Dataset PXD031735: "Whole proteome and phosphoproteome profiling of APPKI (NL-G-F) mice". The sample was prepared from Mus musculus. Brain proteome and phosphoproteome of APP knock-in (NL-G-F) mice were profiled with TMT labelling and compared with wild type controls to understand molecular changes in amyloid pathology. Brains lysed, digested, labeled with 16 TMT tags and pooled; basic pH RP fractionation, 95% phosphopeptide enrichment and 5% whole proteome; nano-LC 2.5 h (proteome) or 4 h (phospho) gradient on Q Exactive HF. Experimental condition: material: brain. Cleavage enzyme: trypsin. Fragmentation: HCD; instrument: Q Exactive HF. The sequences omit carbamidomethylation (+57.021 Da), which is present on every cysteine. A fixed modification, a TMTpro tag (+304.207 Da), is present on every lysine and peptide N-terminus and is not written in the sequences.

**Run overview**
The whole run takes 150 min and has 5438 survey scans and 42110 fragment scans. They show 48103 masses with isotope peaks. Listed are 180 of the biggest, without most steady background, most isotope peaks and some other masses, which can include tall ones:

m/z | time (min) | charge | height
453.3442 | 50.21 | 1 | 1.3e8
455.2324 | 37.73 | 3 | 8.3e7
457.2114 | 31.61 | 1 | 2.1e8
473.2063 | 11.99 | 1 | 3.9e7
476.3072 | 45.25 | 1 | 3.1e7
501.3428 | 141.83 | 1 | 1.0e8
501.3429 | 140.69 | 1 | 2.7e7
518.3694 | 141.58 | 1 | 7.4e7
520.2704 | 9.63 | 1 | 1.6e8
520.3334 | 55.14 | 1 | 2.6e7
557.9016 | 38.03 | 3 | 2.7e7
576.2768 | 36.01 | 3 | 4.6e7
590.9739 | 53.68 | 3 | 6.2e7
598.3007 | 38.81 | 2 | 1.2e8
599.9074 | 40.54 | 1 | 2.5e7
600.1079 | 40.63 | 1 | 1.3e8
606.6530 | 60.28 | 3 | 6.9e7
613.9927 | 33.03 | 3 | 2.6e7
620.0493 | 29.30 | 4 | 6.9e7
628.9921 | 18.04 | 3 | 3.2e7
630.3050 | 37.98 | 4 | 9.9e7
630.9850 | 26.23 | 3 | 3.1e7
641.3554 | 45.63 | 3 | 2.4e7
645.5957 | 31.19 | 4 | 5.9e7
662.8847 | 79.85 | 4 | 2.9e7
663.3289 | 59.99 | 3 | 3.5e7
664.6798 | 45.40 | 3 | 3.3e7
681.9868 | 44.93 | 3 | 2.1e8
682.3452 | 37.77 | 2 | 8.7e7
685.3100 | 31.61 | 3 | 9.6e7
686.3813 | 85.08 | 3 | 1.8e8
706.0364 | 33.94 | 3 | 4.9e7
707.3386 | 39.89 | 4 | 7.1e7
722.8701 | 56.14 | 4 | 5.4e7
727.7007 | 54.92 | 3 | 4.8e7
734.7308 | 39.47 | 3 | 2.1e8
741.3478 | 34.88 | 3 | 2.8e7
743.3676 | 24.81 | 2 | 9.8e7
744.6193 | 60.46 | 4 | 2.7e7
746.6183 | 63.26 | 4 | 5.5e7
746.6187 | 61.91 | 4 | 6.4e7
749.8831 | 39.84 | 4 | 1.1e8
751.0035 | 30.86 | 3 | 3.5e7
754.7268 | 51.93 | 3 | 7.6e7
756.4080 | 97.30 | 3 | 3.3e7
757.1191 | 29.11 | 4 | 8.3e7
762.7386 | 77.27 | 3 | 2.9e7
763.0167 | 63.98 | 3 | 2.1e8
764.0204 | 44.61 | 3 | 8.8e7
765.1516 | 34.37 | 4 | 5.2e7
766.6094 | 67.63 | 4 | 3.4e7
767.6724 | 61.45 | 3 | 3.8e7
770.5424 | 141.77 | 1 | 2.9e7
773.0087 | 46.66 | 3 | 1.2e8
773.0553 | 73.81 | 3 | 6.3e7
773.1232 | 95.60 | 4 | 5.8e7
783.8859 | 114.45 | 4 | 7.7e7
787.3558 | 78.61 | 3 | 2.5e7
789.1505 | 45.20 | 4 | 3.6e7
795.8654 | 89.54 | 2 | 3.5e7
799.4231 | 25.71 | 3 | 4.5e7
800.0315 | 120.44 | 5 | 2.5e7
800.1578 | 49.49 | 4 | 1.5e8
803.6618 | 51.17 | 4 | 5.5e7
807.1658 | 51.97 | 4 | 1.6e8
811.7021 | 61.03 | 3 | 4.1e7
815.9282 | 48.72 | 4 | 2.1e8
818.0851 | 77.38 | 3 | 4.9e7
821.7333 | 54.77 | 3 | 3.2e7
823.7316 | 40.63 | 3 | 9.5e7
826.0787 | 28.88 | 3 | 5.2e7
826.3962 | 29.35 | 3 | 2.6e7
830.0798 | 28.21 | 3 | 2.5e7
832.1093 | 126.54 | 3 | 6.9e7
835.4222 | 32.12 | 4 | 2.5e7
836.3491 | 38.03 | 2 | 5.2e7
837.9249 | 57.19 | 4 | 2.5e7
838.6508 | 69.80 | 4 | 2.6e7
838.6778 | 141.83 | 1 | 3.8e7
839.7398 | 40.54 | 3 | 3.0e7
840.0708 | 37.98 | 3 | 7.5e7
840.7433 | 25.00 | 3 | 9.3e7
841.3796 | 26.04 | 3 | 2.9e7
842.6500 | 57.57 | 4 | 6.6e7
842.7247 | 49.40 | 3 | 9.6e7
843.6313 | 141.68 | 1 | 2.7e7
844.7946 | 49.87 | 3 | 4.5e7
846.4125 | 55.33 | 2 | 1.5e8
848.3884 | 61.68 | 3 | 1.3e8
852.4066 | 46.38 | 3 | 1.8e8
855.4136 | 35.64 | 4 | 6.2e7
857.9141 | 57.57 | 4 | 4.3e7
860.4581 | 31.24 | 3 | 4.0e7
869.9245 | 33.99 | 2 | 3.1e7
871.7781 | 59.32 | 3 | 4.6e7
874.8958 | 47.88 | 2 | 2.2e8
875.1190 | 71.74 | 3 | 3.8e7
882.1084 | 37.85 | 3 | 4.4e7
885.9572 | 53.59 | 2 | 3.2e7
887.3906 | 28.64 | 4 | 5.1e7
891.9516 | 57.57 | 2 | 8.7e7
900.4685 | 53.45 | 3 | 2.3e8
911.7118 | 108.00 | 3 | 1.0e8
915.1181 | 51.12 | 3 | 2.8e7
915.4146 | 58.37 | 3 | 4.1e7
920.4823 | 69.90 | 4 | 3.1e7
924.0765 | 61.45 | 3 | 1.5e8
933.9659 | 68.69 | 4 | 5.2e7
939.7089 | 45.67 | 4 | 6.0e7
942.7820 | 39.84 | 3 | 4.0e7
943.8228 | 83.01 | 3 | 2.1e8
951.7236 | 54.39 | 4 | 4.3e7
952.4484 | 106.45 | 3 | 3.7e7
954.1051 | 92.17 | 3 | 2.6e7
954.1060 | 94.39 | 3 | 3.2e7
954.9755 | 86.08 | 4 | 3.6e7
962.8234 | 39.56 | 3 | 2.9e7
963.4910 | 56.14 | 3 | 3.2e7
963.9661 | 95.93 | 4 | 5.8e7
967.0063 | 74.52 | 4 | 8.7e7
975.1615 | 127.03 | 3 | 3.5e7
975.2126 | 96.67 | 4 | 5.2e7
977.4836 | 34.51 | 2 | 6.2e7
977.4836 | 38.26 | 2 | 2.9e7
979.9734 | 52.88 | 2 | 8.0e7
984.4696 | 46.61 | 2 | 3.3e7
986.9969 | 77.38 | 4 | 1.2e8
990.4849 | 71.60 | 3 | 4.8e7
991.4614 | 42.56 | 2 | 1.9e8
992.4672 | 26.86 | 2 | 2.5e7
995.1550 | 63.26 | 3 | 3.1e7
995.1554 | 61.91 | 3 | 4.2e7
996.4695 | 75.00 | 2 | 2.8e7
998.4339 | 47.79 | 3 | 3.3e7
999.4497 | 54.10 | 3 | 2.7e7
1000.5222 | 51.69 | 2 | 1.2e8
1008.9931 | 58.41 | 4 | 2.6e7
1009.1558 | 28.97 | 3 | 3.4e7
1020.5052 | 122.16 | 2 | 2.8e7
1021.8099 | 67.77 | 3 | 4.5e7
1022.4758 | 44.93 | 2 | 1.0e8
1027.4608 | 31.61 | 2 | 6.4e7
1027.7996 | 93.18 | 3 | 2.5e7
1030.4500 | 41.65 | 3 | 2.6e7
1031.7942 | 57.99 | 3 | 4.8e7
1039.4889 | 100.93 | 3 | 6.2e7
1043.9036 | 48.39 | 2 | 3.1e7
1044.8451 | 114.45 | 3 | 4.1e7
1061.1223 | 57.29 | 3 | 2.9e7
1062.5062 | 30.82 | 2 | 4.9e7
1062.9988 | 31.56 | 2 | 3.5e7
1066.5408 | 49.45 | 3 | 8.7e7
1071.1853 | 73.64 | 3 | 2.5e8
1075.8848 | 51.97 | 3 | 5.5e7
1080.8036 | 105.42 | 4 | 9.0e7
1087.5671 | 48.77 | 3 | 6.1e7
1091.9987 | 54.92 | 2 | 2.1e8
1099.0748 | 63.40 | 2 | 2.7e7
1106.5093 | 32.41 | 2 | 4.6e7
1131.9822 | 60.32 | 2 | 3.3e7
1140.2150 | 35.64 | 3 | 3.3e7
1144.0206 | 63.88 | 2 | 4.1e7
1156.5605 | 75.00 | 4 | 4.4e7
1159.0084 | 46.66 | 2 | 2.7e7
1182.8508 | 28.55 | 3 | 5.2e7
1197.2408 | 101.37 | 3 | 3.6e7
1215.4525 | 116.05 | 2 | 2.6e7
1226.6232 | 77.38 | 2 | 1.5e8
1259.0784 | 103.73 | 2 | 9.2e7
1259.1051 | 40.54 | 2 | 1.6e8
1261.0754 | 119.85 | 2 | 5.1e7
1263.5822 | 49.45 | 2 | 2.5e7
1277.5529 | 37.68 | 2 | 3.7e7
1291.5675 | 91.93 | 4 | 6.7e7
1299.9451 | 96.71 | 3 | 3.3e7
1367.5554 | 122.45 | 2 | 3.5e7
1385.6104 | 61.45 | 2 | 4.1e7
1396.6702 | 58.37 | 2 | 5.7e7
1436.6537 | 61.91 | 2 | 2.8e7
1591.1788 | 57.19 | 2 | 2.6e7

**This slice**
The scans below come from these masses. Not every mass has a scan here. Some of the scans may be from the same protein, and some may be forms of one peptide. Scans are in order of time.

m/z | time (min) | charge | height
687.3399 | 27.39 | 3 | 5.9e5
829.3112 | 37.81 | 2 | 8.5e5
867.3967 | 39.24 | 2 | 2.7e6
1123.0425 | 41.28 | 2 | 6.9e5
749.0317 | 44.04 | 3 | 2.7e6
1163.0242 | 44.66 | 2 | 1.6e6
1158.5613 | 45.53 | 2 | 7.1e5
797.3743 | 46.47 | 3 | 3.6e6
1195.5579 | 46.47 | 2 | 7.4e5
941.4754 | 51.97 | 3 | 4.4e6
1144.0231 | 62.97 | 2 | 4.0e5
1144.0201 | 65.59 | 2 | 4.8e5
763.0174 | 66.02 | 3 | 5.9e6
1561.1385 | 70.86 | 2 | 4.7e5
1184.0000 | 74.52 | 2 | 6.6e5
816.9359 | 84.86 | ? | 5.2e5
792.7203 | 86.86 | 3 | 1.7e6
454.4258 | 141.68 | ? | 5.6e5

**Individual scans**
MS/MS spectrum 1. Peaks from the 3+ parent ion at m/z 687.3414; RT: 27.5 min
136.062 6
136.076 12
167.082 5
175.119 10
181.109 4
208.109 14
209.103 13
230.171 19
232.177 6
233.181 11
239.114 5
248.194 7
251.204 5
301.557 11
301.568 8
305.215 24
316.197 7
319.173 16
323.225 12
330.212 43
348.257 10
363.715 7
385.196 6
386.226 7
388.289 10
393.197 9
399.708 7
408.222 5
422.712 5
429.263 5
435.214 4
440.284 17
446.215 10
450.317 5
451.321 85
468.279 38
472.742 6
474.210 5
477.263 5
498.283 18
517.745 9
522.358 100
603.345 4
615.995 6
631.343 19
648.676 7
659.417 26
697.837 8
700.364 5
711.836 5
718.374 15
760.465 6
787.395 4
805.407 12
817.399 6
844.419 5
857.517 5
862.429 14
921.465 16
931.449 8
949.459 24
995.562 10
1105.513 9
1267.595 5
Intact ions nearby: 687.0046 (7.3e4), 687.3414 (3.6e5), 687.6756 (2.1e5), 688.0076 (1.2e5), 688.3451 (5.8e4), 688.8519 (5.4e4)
Top candidate: YYSSGSSS[Phospho]PTHAK
Confidence: 80%
Alternative assignments: YYSSGSS[Phospho]SPTHAK (prob. 15%)
Interpreted peaks (best match):
451.321 → y1
522.358 → y2
659.417 → y3
330.212 → y3²⁺
760.465 → y4
857.517 → y5
429.263 → y5²⁺
468.279 → b1
631.343 → b2
718.374 → b3
805.407 → b4
862.429 → b5
949.459 → b6
700.364 → b3-H2O
787.395 → b4-H2O
844.419 → b5-H2O
931.449 → b6-H2O
1105.513 → b8-H3PO4
440.284 → a1
603.345 → a2
921.465 → a6
181.109 → int(HA-CO)
209.103 → int(HA)
239.114 → int(TH)
136.076 → imm. Y
305.215 → whole tag

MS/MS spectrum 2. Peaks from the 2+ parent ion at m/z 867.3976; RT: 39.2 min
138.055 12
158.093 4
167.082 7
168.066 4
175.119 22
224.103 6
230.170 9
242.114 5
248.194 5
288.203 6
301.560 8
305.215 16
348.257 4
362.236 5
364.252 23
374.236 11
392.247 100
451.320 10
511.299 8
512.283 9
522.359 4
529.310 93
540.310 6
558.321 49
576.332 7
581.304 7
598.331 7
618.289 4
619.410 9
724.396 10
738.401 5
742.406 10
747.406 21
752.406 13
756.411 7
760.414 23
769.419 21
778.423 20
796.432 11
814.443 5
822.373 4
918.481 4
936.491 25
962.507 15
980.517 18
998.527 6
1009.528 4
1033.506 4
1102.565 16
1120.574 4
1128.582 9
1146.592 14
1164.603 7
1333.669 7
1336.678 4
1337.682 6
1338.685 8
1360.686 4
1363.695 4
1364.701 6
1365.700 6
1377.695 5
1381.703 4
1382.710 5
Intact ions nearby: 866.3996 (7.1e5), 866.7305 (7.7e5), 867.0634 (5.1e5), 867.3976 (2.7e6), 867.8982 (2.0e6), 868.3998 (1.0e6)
Top candidate: SPS[Phospho]PSPTS[Phospho]PGSLR
Confidence: 65%
Alternative assignments: S[Phospho]PSPSPTS[Phospho]PGSLR (prob. 25%); SPSPS[Phospho]PTS[Phospho]PGSLR (prob. 5%)
Interpreted peaks (best match):
175.119 → y1
288.203 → y2
529.310 → y5
392.247 → b1
158.093 → y1-NH3
511.299 → y5-H2O
512.283 → y5-NH3
598.331 → y6-H3PO4
796.432 → y8-H3PO4
980.517 → y10-H3PO4
558.321 → b3-H3PO4
742.406 → b5-H3PO4
822.373 → b5-H2O
364.252 → a1
224.103 → int(PGS-H2O)
242.114 → int(PGS)
305.215 → whole tag

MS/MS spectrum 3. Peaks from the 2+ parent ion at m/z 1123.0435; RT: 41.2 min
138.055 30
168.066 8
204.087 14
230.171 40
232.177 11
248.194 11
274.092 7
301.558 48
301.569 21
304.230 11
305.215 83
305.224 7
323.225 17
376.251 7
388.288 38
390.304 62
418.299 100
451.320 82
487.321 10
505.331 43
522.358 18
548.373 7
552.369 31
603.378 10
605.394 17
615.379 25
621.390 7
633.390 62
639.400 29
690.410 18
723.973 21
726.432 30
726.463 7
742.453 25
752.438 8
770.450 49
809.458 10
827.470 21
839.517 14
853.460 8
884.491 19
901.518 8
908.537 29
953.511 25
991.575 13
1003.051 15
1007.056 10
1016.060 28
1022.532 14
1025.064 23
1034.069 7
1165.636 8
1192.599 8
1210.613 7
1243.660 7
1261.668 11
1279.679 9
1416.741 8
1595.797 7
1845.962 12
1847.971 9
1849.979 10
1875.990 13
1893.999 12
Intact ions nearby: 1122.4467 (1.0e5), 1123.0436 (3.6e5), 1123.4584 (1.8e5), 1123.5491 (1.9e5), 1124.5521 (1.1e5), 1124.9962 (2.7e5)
Top candidate: ISQHGGS[Phospho]STS[Phospho]LSSTK
Confidence: 45%
Alternative assignments: ISQHGGSST[Phospho]S[Phospho]LSSTK (prob. 25%); ISQHGGSS[Phospho]TS[Phospho]LSSTK (prob. 25%)
Interpreted peaks (best match):
451.320 → y1
552.369 → y2
639.400 → y3
726.432 → y4
839.517 → y5
418.299 → b1
505.331 → b2
633.390 → b3
770.450 → b4
827.470 → b5
884.491 → b6
621.390 → y3-H2O
908.537 → y6-H3PO4
487.321 → b2-H2O
615.379 → b3-H2O
752.438 → b4-H2O
809.458 → b5-H2O
953.511 → b7-H3PO4
390.304 → a1
605.394 → a3
742.453 → a4
305.215 → whole tag

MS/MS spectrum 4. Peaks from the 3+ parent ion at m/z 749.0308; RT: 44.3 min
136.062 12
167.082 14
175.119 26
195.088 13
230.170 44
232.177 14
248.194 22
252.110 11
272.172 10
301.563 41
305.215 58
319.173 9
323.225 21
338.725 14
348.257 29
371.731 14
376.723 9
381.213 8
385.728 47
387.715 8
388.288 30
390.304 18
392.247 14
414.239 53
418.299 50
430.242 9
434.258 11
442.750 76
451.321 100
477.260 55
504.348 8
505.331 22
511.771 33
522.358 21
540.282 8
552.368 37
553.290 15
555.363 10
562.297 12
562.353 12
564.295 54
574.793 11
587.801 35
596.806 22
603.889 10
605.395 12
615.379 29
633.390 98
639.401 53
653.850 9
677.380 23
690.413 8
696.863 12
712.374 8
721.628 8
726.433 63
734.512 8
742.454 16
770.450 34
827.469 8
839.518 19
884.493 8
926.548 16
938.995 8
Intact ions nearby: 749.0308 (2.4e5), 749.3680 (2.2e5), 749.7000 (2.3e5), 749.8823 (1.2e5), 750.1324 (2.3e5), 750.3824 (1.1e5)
Top candidate: ISQHGGS[Phospho]S[Phospho]TSLSSTK
Confidence: 50%
Alternative assignments: ISQHGGS[Phospho]ST[Phospho]SLSSTK (prob. 40%)
Interpreted peaks (best match):
451.321 → y1
552.368 → y2
639.401 → y3
726.433 → y4
839.518 → y5
926.548 → y6
418.299 → b1
505.331 → b2
633.390 → b3
770.450 → b4
385.728 → b4²⁺
827.469 → b5
414.239 → b5²⁺
884.493 → b6
442.750 → b6²⁺
615.379 → b3-H2O
376.723 → b4-H2O²⁺
477.260 → b7-H3PO4²⁺
390.304 → a1
605.395 → a3
742.454 → a4
195.088 → int(HG)
252.110 → int(HGG)
305.215 → whole tag

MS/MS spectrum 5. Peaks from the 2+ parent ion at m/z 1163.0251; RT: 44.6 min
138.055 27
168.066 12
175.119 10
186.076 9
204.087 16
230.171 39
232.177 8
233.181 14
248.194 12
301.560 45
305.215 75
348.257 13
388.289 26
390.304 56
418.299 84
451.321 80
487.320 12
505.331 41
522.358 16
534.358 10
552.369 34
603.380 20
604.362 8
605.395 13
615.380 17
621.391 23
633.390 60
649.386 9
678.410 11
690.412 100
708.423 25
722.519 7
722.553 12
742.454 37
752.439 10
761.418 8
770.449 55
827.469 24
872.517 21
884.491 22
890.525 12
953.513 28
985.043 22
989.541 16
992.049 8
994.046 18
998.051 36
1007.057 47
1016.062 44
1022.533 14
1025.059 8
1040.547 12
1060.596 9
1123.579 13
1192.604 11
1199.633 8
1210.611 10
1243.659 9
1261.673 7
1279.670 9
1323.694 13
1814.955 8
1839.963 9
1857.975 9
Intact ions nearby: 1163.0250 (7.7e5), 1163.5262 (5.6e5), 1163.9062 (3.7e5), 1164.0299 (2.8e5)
Top candidate: ISQHGGS[Phospho]STS[Phospho]LSS[Phospho]TK
Confidence: 20%
Alternative assignments: ISQHGGSS[Phospho]TS[Phospho]LSS[Phospho]TK (prob. 20%); ISQHGGS[Phospho]ST[Phospho]SLSS[Phospho]TK (prob. 15%); ISQHGGSS[Phospho]T[Phospho]SLSS[Phospho]TK (prob. 15%); something else (prob. 30%)
Interpreted peaks (best match):
451.321 → y1
552.369 → y2
418.299 → b1
505.331 → b2
633.390 → b3
770.449 → b4
827.469 → b5
884.491 → b6
534.358 → y2-H2O
621.391 → y3-H3PO4
708.423 → y4-H3PO4
487.320 → b2-H2O
615.380 → b3-H2O
752.439 → b4-H2O
953.513 → b7-H3PO4
1040.547 → b8-H3PO4
390.304 → a1
605.395 → a3
742.454 → a4
305.215 → whole tag

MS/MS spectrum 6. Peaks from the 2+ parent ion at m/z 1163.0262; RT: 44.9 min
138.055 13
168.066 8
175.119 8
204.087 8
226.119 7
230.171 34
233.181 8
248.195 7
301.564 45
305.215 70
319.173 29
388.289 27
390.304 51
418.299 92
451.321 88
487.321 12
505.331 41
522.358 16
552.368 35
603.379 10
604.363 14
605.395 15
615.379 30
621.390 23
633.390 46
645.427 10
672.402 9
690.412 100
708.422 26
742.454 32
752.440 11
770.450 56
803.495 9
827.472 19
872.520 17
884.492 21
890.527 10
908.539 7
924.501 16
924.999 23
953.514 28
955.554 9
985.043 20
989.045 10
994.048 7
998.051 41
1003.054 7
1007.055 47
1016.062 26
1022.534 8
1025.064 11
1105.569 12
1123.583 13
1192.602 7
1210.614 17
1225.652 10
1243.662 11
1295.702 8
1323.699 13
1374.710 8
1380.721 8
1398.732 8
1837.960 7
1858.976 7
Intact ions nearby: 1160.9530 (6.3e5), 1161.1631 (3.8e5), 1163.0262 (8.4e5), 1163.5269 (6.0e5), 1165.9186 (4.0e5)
Top candidate: ISQHGGS[Phospho]ST[Phospho]SLSS[Phospho]TK
Confidence: 35%
Alternative assignments: ISQHGGS[Phospho]S[Phospho]TSLSS[Phospho]TK (prob. 30%); ISQHGGSS[Phospho]T[Phospho]SLSS[Phospho]TK (prob. 20%)
Interpreted peaks (best match):
451.321 → y1
552.368 → y2
418.299 → b1
505.331 → b2
633.390 → b3
770.450 → b4
827.472 → b5
884.492 → b6
621.390 → y3-H3PO4
708.422 → y4-H3PO4
908.539 → y6-H3PO4
487.321 → b2-H2O
615.379 → b3-H2O
752.440 → b4-H2O
953.514 → b7-H3PO4
390.304 → a1
605.395 → a3
742.454 → a4
305.215 → whole tag

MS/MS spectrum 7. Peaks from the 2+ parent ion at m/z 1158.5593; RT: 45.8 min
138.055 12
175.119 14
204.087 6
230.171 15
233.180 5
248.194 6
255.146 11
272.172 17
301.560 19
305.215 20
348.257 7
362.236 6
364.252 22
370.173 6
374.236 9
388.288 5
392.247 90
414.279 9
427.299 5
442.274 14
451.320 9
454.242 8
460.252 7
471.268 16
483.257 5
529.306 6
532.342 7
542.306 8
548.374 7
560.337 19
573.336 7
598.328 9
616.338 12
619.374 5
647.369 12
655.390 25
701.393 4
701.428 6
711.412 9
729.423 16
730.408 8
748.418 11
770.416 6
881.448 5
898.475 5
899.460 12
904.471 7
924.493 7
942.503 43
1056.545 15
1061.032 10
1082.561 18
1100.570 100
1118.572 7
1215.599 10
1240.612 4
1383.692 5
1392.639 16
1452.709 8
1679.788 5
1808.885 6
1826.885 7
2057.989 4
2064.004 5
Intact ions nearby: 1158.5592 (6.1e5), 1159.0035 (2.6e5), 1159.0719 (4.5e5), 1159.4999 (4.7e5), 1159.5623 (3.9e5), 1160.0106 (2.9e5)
Top candidate: SPASTSS[Phospho]VN[Deamidated]GTPGSQLSTPR
Confidence: 90%
Interpreted peaks:
175.119 → y1
272.172 → y2
460.252 → y4
573.336 → y5
701.393 → y6
942.503 → y9
1100.570 → y11
1215.599 → y12
392.247 → b1
560.337 → b3
647.369 → b4
748.418 → b5
255.146 → y2-NH3
770.416 → y7-H2O
924.493 → y9-H2O
1082.561 → y11-H2O
1383.692 → y14-H3PO4
1826.885 → y19-H3PO4
730.408 → b5-H2O
904.471 → b7-H3PO4
1118.572 → b9-H3PO4
364.252 → a1
532.342 → a3
619.374 → a4
370.173 → int(PGSQ)
483.257 → int(PGSQL)
305.215 → whole tag

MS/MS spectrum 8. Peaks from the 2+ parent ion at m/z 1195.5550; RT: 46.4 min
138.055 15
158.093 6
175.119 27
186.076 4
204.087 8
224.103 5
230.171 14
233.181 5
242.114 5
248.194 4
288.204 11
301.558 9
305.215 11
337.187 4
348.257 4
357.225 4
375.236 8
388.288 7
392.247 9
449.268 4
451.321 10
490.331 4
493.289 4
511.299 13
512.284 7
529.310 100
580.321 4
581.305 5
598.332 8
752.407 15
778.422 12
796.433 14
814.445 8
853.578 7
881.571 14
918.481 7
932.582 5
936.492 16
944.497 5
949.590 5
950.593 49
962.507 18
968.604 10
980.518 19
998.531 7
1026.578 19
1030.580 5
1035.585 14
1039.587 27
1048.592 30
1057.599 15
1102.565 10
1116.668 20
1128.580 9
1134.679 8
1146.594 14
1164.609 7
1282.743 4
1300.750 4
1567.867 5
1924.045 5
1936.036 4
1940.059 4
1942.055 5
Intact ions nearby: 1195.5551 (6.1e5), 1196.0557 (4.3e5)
Top candidate: SGKSPS[Phospho]PS[Phospho]PTS[Phospho]PGSLR
Confidence: 85%
Alternative assignments: SGKS[Phospho]PS[Phospho]PSPTS[Phospho]PGSLR (prob. 5%)
Interpreted peaks (best match):
175.119 → y1
288.204 → y2
375.236 → y3
529.310 → y5
392.247 → b1
449.268 → b2
881.571 → b3
968.604 → b4
158.093 → y1-NH3
357.225 → y3-H2O
511.299 → y5-H2O
512.284 → y5-NH3
598.332 → y6-H3PO4
796.433 → y8-H3PO4
950.593 → b4-H2O
1134.679 → b6-H3PO4
853.578 → a3
224.103 → int(PGS-H2O)
242.114 → int(PGS)
490.331 → int(GK)
305.215 → whole tag

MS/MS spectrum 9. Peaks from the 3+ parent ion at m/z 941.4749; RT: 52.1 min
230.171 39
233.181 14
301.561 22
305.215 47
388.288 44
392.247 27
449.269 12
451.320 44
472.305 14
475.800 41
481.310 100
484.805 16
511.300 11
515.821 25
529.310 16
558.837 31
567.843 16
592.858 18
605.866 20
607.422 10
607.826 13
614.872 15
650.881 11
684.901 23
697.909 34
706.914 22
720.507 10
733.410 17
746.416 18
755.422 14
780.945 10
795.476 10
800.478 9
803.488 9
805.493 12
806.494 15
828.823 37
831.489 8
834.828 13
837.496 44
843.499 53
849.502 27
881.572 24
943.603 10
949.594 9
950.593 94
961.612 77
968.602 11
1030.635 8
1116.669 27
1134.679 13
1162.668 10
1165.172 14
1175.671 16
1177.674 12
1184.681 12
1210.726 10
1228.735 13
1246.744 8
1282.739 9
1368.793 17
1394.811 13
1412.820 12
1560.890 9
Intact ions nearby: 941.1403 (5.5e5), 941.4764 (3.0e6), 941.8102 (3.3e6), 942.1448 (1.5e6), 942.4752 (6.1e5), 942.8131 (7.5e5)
Compared with scan 8, this peptide measures about 432.31 Da heavier. Shared peaks include scan 8's b1, b2 and b3. Shifted by that mass: that scan's y1 to 607.422 (y2 here), y2 to 720.507 (y3 here), y5 to 961.612 (y6 here).
Top candidate: SGKS[Phospho]PS[Phospho]PSPTS[Phospho]PGSLRK
Confidence: 70%
Alternative assignments: SGKSPS[Phospho]PS[Phospho]PTS[Phospho]PGSLRK (prob. 20%)
Interpreted peaks (best match):
451.320 → y1
607.422 → y2
720.507 → y3
961.612 → y6
481.310 → y6²⁺
392.247 → b1
449.269 → b2
881.572 → b3
943.603 → y6-H2O
472.305 → y6-H2O²⁺
1030.635 → y7-H3PO4
515.821 → y7-H3PO4²⁺
1228.735 → y9-H3PO4
614.872 → y9-H3PO4²⁺
1412.820 → y11-H3PO4
706.914 → y11-H3PO4²⁺
950.593 → b4-H3PO4
475.800 → b4-H3PO4²⁺
607.826 → b6-H3PO4²⁺
511.300 → int(PGSLR)
305.215 → whole tag

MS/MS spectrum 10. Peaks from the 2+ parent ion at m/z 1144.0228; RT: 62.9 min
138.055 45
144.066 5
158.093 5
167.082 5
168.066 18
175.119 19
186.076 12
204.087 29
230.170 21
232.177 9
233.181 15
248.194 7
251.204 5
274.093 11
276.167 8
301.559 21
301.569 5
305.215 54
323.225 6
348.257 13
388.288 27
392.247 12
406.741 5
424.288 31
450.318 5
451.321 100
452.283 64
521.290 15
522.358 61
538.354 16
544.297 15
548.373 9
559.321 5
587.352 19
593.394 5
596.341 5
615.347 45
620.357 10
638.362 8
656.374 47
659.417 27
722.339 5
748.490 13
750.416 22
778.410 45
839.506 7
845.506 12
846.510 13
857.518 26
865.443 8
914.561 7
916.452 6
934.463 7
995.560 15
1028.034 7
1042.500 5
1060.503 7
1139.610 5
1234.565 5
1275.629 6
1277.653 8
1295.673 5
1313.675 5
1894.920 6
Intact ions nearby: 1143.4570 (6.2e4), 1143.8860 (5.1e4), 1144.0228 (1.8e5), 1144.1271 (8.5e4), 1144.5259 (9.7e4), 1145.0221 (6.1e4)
Top candidate: FYYSS[Phospho]GSSS[Phospho]PTHAK
Confidence: 35%
Alternative assignments: FYYSSGSS[Phospho]S[Phospho]PTHAK (prob. 15%); FYYSSGS[Phospho]SS[Phospho]PTHAK (prob. 15%); FYYSS[Phospho]GS[Phospho]SSPTHAK (prob. 15%); something else (prob. 20%)
Interpreted peaks (best match):
451.321 → y1
522.358 → y2
659.417 → y3
857.518 → y5
452.283 → b1
615.347 → b2
778.410 → b3
865.443 → b4
839.506 → y5-H2O
934.463 → b5-H3PO4
424.288 → a1
587.352 → a2
750.416 → a3
305.215 → whole tag

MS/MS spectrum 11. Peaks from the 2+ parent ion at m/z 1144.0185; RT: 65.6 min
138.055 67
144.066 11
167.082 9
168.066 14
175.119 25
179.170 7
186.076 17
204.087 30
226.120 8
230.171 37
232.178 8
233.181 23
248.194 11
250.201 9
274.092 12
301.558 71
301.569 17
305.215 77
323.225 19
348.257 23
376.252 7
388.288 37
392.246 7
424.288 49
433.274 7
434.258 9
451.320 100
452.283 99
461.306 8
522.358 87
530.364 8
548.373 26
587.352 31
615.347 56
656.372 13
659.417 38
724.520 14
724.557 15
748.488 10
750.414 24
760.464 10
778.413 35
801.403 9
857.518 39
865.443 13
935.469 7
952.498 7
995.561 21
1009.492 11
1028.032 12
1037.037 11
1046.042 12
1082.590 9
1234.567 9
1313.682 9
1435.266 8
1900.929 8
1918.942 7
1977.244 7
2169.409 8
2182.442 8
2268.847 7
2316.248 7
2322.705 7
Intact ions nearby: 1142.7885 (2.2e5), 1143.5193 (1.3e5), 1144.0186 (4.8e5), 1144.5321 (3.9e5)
Top candidate: FYYSSGSS[Phospho]S[Phospho]PTHAK
Confidence: 45%
Alternative assignments: FYYSSGS[Phospho]SS[Phospho]PTHAK (prob. 30%); FYYSS[Phospho]GSSS[Phospho]PTHAK (prob. 10%); FYYSSGS[Phospho]S[Phospho]SPTHAK (prob. 5%)
Interpreted peaks (best match):
451.320 → y1
522.358 → y2
659.417 → y3
760.464 → y4
857.518 → y5
452.283 → b1
615.347 → b2
778.413 → b3
865.443 → b4
1009.492 → b6
424.288 → a1
587.352 → a2
750.414 → a3
305.215 → whole tag

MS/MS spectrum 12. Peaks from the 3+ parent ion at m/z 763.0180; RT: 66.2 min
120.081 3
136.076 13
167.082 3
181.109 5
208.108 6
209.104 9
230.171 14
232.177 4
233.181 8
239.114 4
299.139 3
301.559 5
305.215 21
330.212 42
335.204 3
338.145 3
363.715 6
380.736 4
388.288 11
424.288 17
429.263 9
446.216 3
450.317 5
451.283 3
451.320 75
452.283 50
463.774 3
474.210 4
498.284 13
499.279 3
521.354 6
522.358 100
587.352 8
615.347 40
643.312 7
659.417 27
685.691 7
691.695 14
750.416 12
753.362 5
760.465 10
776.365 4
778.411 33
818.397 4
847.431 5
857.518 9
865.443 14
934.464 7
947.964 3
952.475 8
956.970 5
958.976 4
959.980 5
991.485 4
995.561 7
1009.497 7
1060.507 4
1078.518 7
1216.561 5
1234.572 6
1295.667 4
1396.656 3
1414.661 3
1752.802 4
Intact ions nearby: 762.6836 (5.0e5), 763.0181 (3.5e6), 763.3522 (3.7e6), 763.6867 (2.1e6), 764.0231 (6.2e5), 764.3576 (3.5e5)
Top candidate: FYYSSGSS[Phospho]S[Phospho]PTHAK
Confidence: 50%
Alternative assignments: FYYSSGS[Phospho]SS[Phospho]PTHAK (prob. 45%)
Interpreted peaks (best match):
451.320 → y1
522.358 → y2
659.417 → y3
330.212 → y3²⁺
760.465 → y4
380.736 → y4²⁺
857.518 → y5
429.263 → y5²⁺
452.283 → b1
615.347 → b2
778.411 → b3
865.443 → b4
952.475 → b5
1009.497 → b6
463.774 → y6-H3PO4²⁺
847.431 → b4-H2O
934.464 → b5-H2O
991.485 → b6-H2O
1078.518 → b7-H2O
424.288 → a1
587.352 → a2
750.416 → a3
181.109 → int(HA-CO)
209.104 → int(HA)
239.114 → int(TH)
120.081 → imm. F
136.076 → imm. Y
305.215 → whole tag

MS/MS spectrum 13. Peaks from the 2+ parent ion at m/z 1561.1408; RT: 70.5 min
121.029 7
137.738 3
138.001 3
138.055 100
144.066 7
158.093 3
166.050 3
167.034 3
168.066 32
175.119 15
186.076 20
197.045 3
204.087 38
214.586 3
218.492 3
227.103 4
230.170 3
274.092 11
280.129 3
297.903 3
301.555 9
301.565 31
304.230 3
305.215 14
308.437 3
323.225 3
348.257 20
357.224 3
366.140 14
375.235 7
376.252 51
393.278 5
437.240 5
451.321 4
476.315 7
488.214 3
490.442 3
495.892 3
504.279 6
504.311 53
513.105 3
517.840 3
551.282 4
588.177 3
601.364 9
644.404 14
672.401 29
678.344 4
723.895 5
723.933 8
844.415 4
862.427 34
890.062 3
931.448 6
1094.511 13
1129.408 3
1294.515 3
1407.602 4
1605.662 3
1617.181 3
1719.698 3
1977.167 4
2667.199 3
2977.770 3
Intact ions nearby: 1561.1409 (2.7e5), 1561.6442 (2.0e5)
Top candidate: AQPAPPELNS[Phospho]ES[Phospho]EDYS[Phospho]PSSSETVR
Confidence: 85%
Alternative assignments: something else (prob. 15%)
Interpreted peaks:
175.119 → y1
375.235 → y3
504.279 → y4
678.344 → y6
862.427 → y8
376.252 → b1
504.311 → b2
601.364 → b3
672.401 → b4
158.093 → y1-NH3
357.224 → y3-H2O
844.415 → y8-H2O
931.448 → y9-H3PO4
1094.511 → y10-H3PO4
348.257 → a1
476.315 → a2
644.404 → a4
437.240 → int(PPEL)
551.282 → int(PPELN)
305.215 → whole tag

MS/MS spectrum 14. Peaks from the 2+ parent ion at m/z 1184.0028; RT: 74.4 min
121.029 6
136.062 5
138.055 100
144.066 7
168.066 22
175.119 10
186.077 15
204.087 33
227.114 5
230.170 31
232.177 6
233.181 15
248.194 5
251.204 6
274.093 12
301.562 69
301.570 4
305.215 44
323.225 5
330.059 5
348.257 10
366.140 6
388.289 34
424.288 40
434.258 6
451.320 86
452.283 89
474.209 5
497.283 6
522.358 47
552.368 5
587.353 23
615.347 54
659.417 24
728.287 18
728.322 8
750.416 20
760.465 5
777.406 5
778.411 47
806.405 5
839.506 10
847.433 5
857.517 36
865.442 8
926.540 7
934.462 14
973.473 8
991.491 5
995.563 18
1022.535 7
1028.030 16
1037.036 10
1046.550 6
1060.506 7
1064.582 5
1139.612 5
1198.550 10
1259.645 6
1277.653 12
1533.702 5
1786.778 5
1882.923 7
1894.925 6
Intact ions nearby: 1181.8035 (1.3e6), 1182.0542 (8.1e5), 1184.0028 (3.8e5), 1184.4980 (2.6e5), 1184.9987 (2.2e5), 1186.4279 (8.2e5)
Top candidate: FYYSS[Phospho]GSS[Phospho]S[Phospho]PTHAK
Confidence: 50%
Alternative assignments: FYYSS[Phospho]GS[Phospho]SS[Phospho]PTHAK (prob. 30%); FYYSSGS[Phospho]S[Phospho]S[Phospho]PTHAK (prob. 15%)
Interpreted peaks (best match):
451.320 → y1
522.358 → y2
659.417 → y3
760.465 → y4
857.517 → y5
452.283 → b1
615.347 → b2
778.411 → b3
865.442 → b4
839.506 → y5-H2O
926.540 → y6-H3PO4
847.433 → b4-H2O
934.462 → b5-H3PO4
991.491 → b6-H3PO4
424.288 → a1
587.353 → a2
750.416 → a3
305.215 → whole tag

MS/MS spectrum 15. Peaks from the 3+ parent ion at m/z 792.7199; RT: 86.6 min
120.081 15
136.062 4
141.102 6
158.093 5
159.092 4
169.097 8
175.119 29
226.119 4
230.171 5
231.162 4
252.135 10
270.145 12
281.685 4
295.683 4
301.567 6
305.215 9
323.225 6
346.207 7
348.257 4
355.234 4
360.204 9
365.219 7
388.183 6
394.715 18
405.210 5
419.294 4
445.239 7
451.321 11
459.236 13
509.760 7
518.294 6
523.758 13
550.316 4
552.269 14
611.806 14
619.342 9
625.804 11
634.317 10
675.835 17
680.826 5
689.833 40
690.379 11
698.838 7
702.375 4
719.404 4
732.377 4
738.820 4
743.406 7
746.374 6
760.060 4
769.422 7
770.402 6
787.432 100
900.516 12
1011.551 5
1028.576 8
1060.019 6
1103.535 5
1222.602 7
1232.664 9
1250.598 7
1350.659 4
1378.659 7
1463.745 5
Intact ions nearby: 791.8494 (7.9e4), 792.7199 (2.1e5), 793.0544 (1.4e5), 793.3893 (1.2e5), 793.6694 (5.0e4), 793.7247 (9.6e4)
Top candidate: REES[Phospho]EEGFQIPATITER
Confidence: 99%
Interpreted peaks:
175.119 → y1
405.210 → y3
518.294 → y4
619.342 → y5
690.379 → y6
787.432 → y7
900.516 → y8
1028.576 → y9
1232.664 → y11
231.162 → b1²⁺
295.683 → b2²⁺
719.404 → b3
360.204 → b3²⁺
738.820 → b9²⁺
158.093 → y1-NH3
388.183 → y3-NH3
769.422 → y7-H2O
770.402 → y7-NH3
1011.551 → y9-NH3
702.375 → b3-NH3
394.715 → b4-H3PO4²⁺
459.236 → b5-H3PO4²⁺
523.758 → b6-H3PO4²⁺
1103.535 → b7-H3PO4
552.269 → b7-H3PO4²⁺
1250.598 → b8-H3PO4
625.804 → b8-H3PO4²⁺
1378.659 → b9-H3PO4
689.833 → b9-H3PO4²⁺
746.374 → b10-H3PO4²⁺
760.060 → p-H3PO4³⁺
141.102 → int(PA-CO)
169.097 → int(PA)
252.135 → int(PAT-H2O)
270.145 → int(PAT)
120.081 → imm. F
305.215 → whole tag

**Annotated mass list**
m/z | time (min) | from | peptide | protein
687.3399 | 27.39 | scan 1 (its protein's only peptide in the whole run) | YYSSGSSS[Phospho]PTHAK (site uncertain) | Cldn11 (rests on one peptide)
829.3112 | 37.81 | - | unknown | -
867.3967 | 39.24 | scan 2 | SPS[Phospho]PSPTS[Phospho]PGSLR (site uncertain) | Dclk1
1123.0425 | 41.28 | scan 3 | ISQHGGS[Phospho]STS[Phospho]LSSTK (site uncertain) | Dclk1
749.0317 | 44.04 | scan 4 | ISQHGGS[Phospho]S[Phospho]TSLSSTK (site uncertain) | Dclk1
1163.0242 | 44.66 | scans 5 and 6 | ISQHGGS[Phospho]ST[Phospho]SLSS[Phospho]TK (site uncertain) | Dclk1
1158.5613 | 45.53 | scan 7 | SPASTSS[Phospho]VN[Deamidated]GTPGSQLSTPR | Dclk1
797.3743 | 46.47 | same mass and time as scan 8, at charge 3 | SGKSPS[Phospho]PS[Phospho]PTS[Phospho]PGSLR (site uncertain) | Dclk1
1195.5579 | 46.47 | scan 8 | SGKSPS[Phospho]PS[Phospho]PTS[Phospho]PGSLR (site uncertain) | Dclk1
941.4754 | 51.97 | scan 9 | SGKS[Phospho]PS[Phospho]PSPTS[Phospho]PGSLRK (site uncertain) | Dclk1
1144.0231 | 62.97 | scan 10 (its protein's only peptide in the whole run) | FYYSS[Phospho]GSSS[Phospho]PTHAK (only a guess) | Cldn11, if the peptide is right (rests on one peptide)
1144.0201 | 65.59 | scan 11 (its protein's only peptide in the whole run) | FYYSSGSS[Phospho]S[Phospho]PTHAK (site uncertain) | Cldn11 (rests on one peptide)
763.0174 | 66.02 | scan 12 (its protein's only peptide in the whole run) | FYYSSGSS[Phospho]S[Phospho]PTHAK (site uncertain) | Cldn11 (rests on one peptide)
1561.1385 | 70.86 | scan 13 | AQPAPPELNS[Phospho]ES[Phospho]EDYS[Phospho]PSSSETVR | Dclk1
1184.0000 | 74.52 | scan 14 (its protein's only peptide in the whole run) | FYYSS[Phospho]GSS[Phospho]S[Phospho]PTHAK (site uncertain) | Cldn11 (rests on one peptide)
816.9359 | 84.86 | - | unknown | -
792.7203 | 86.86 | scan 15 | REES[Phospho]EEGFQIPATITER | Dclk1
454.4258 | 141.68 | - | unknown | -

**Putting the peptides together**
- Scans 1, 11, 12 and 14: 2 peptides of Claudin-11 (Cldn11, Q60771). These scans cover residues 190-203 of its 207 residues. Scan 10 may belong here too.
- Scans 2, 3, 4, 6, 7, 8, 9, 13 and 15: 7 peptides of Serine/threonine-protein kinase DCLK1 (Dclk1, Q9JLM8). These scans cover residues 307-343, 346-360, 389-405 and 727-750 of its 756 residues. Scan 5 may belong here too.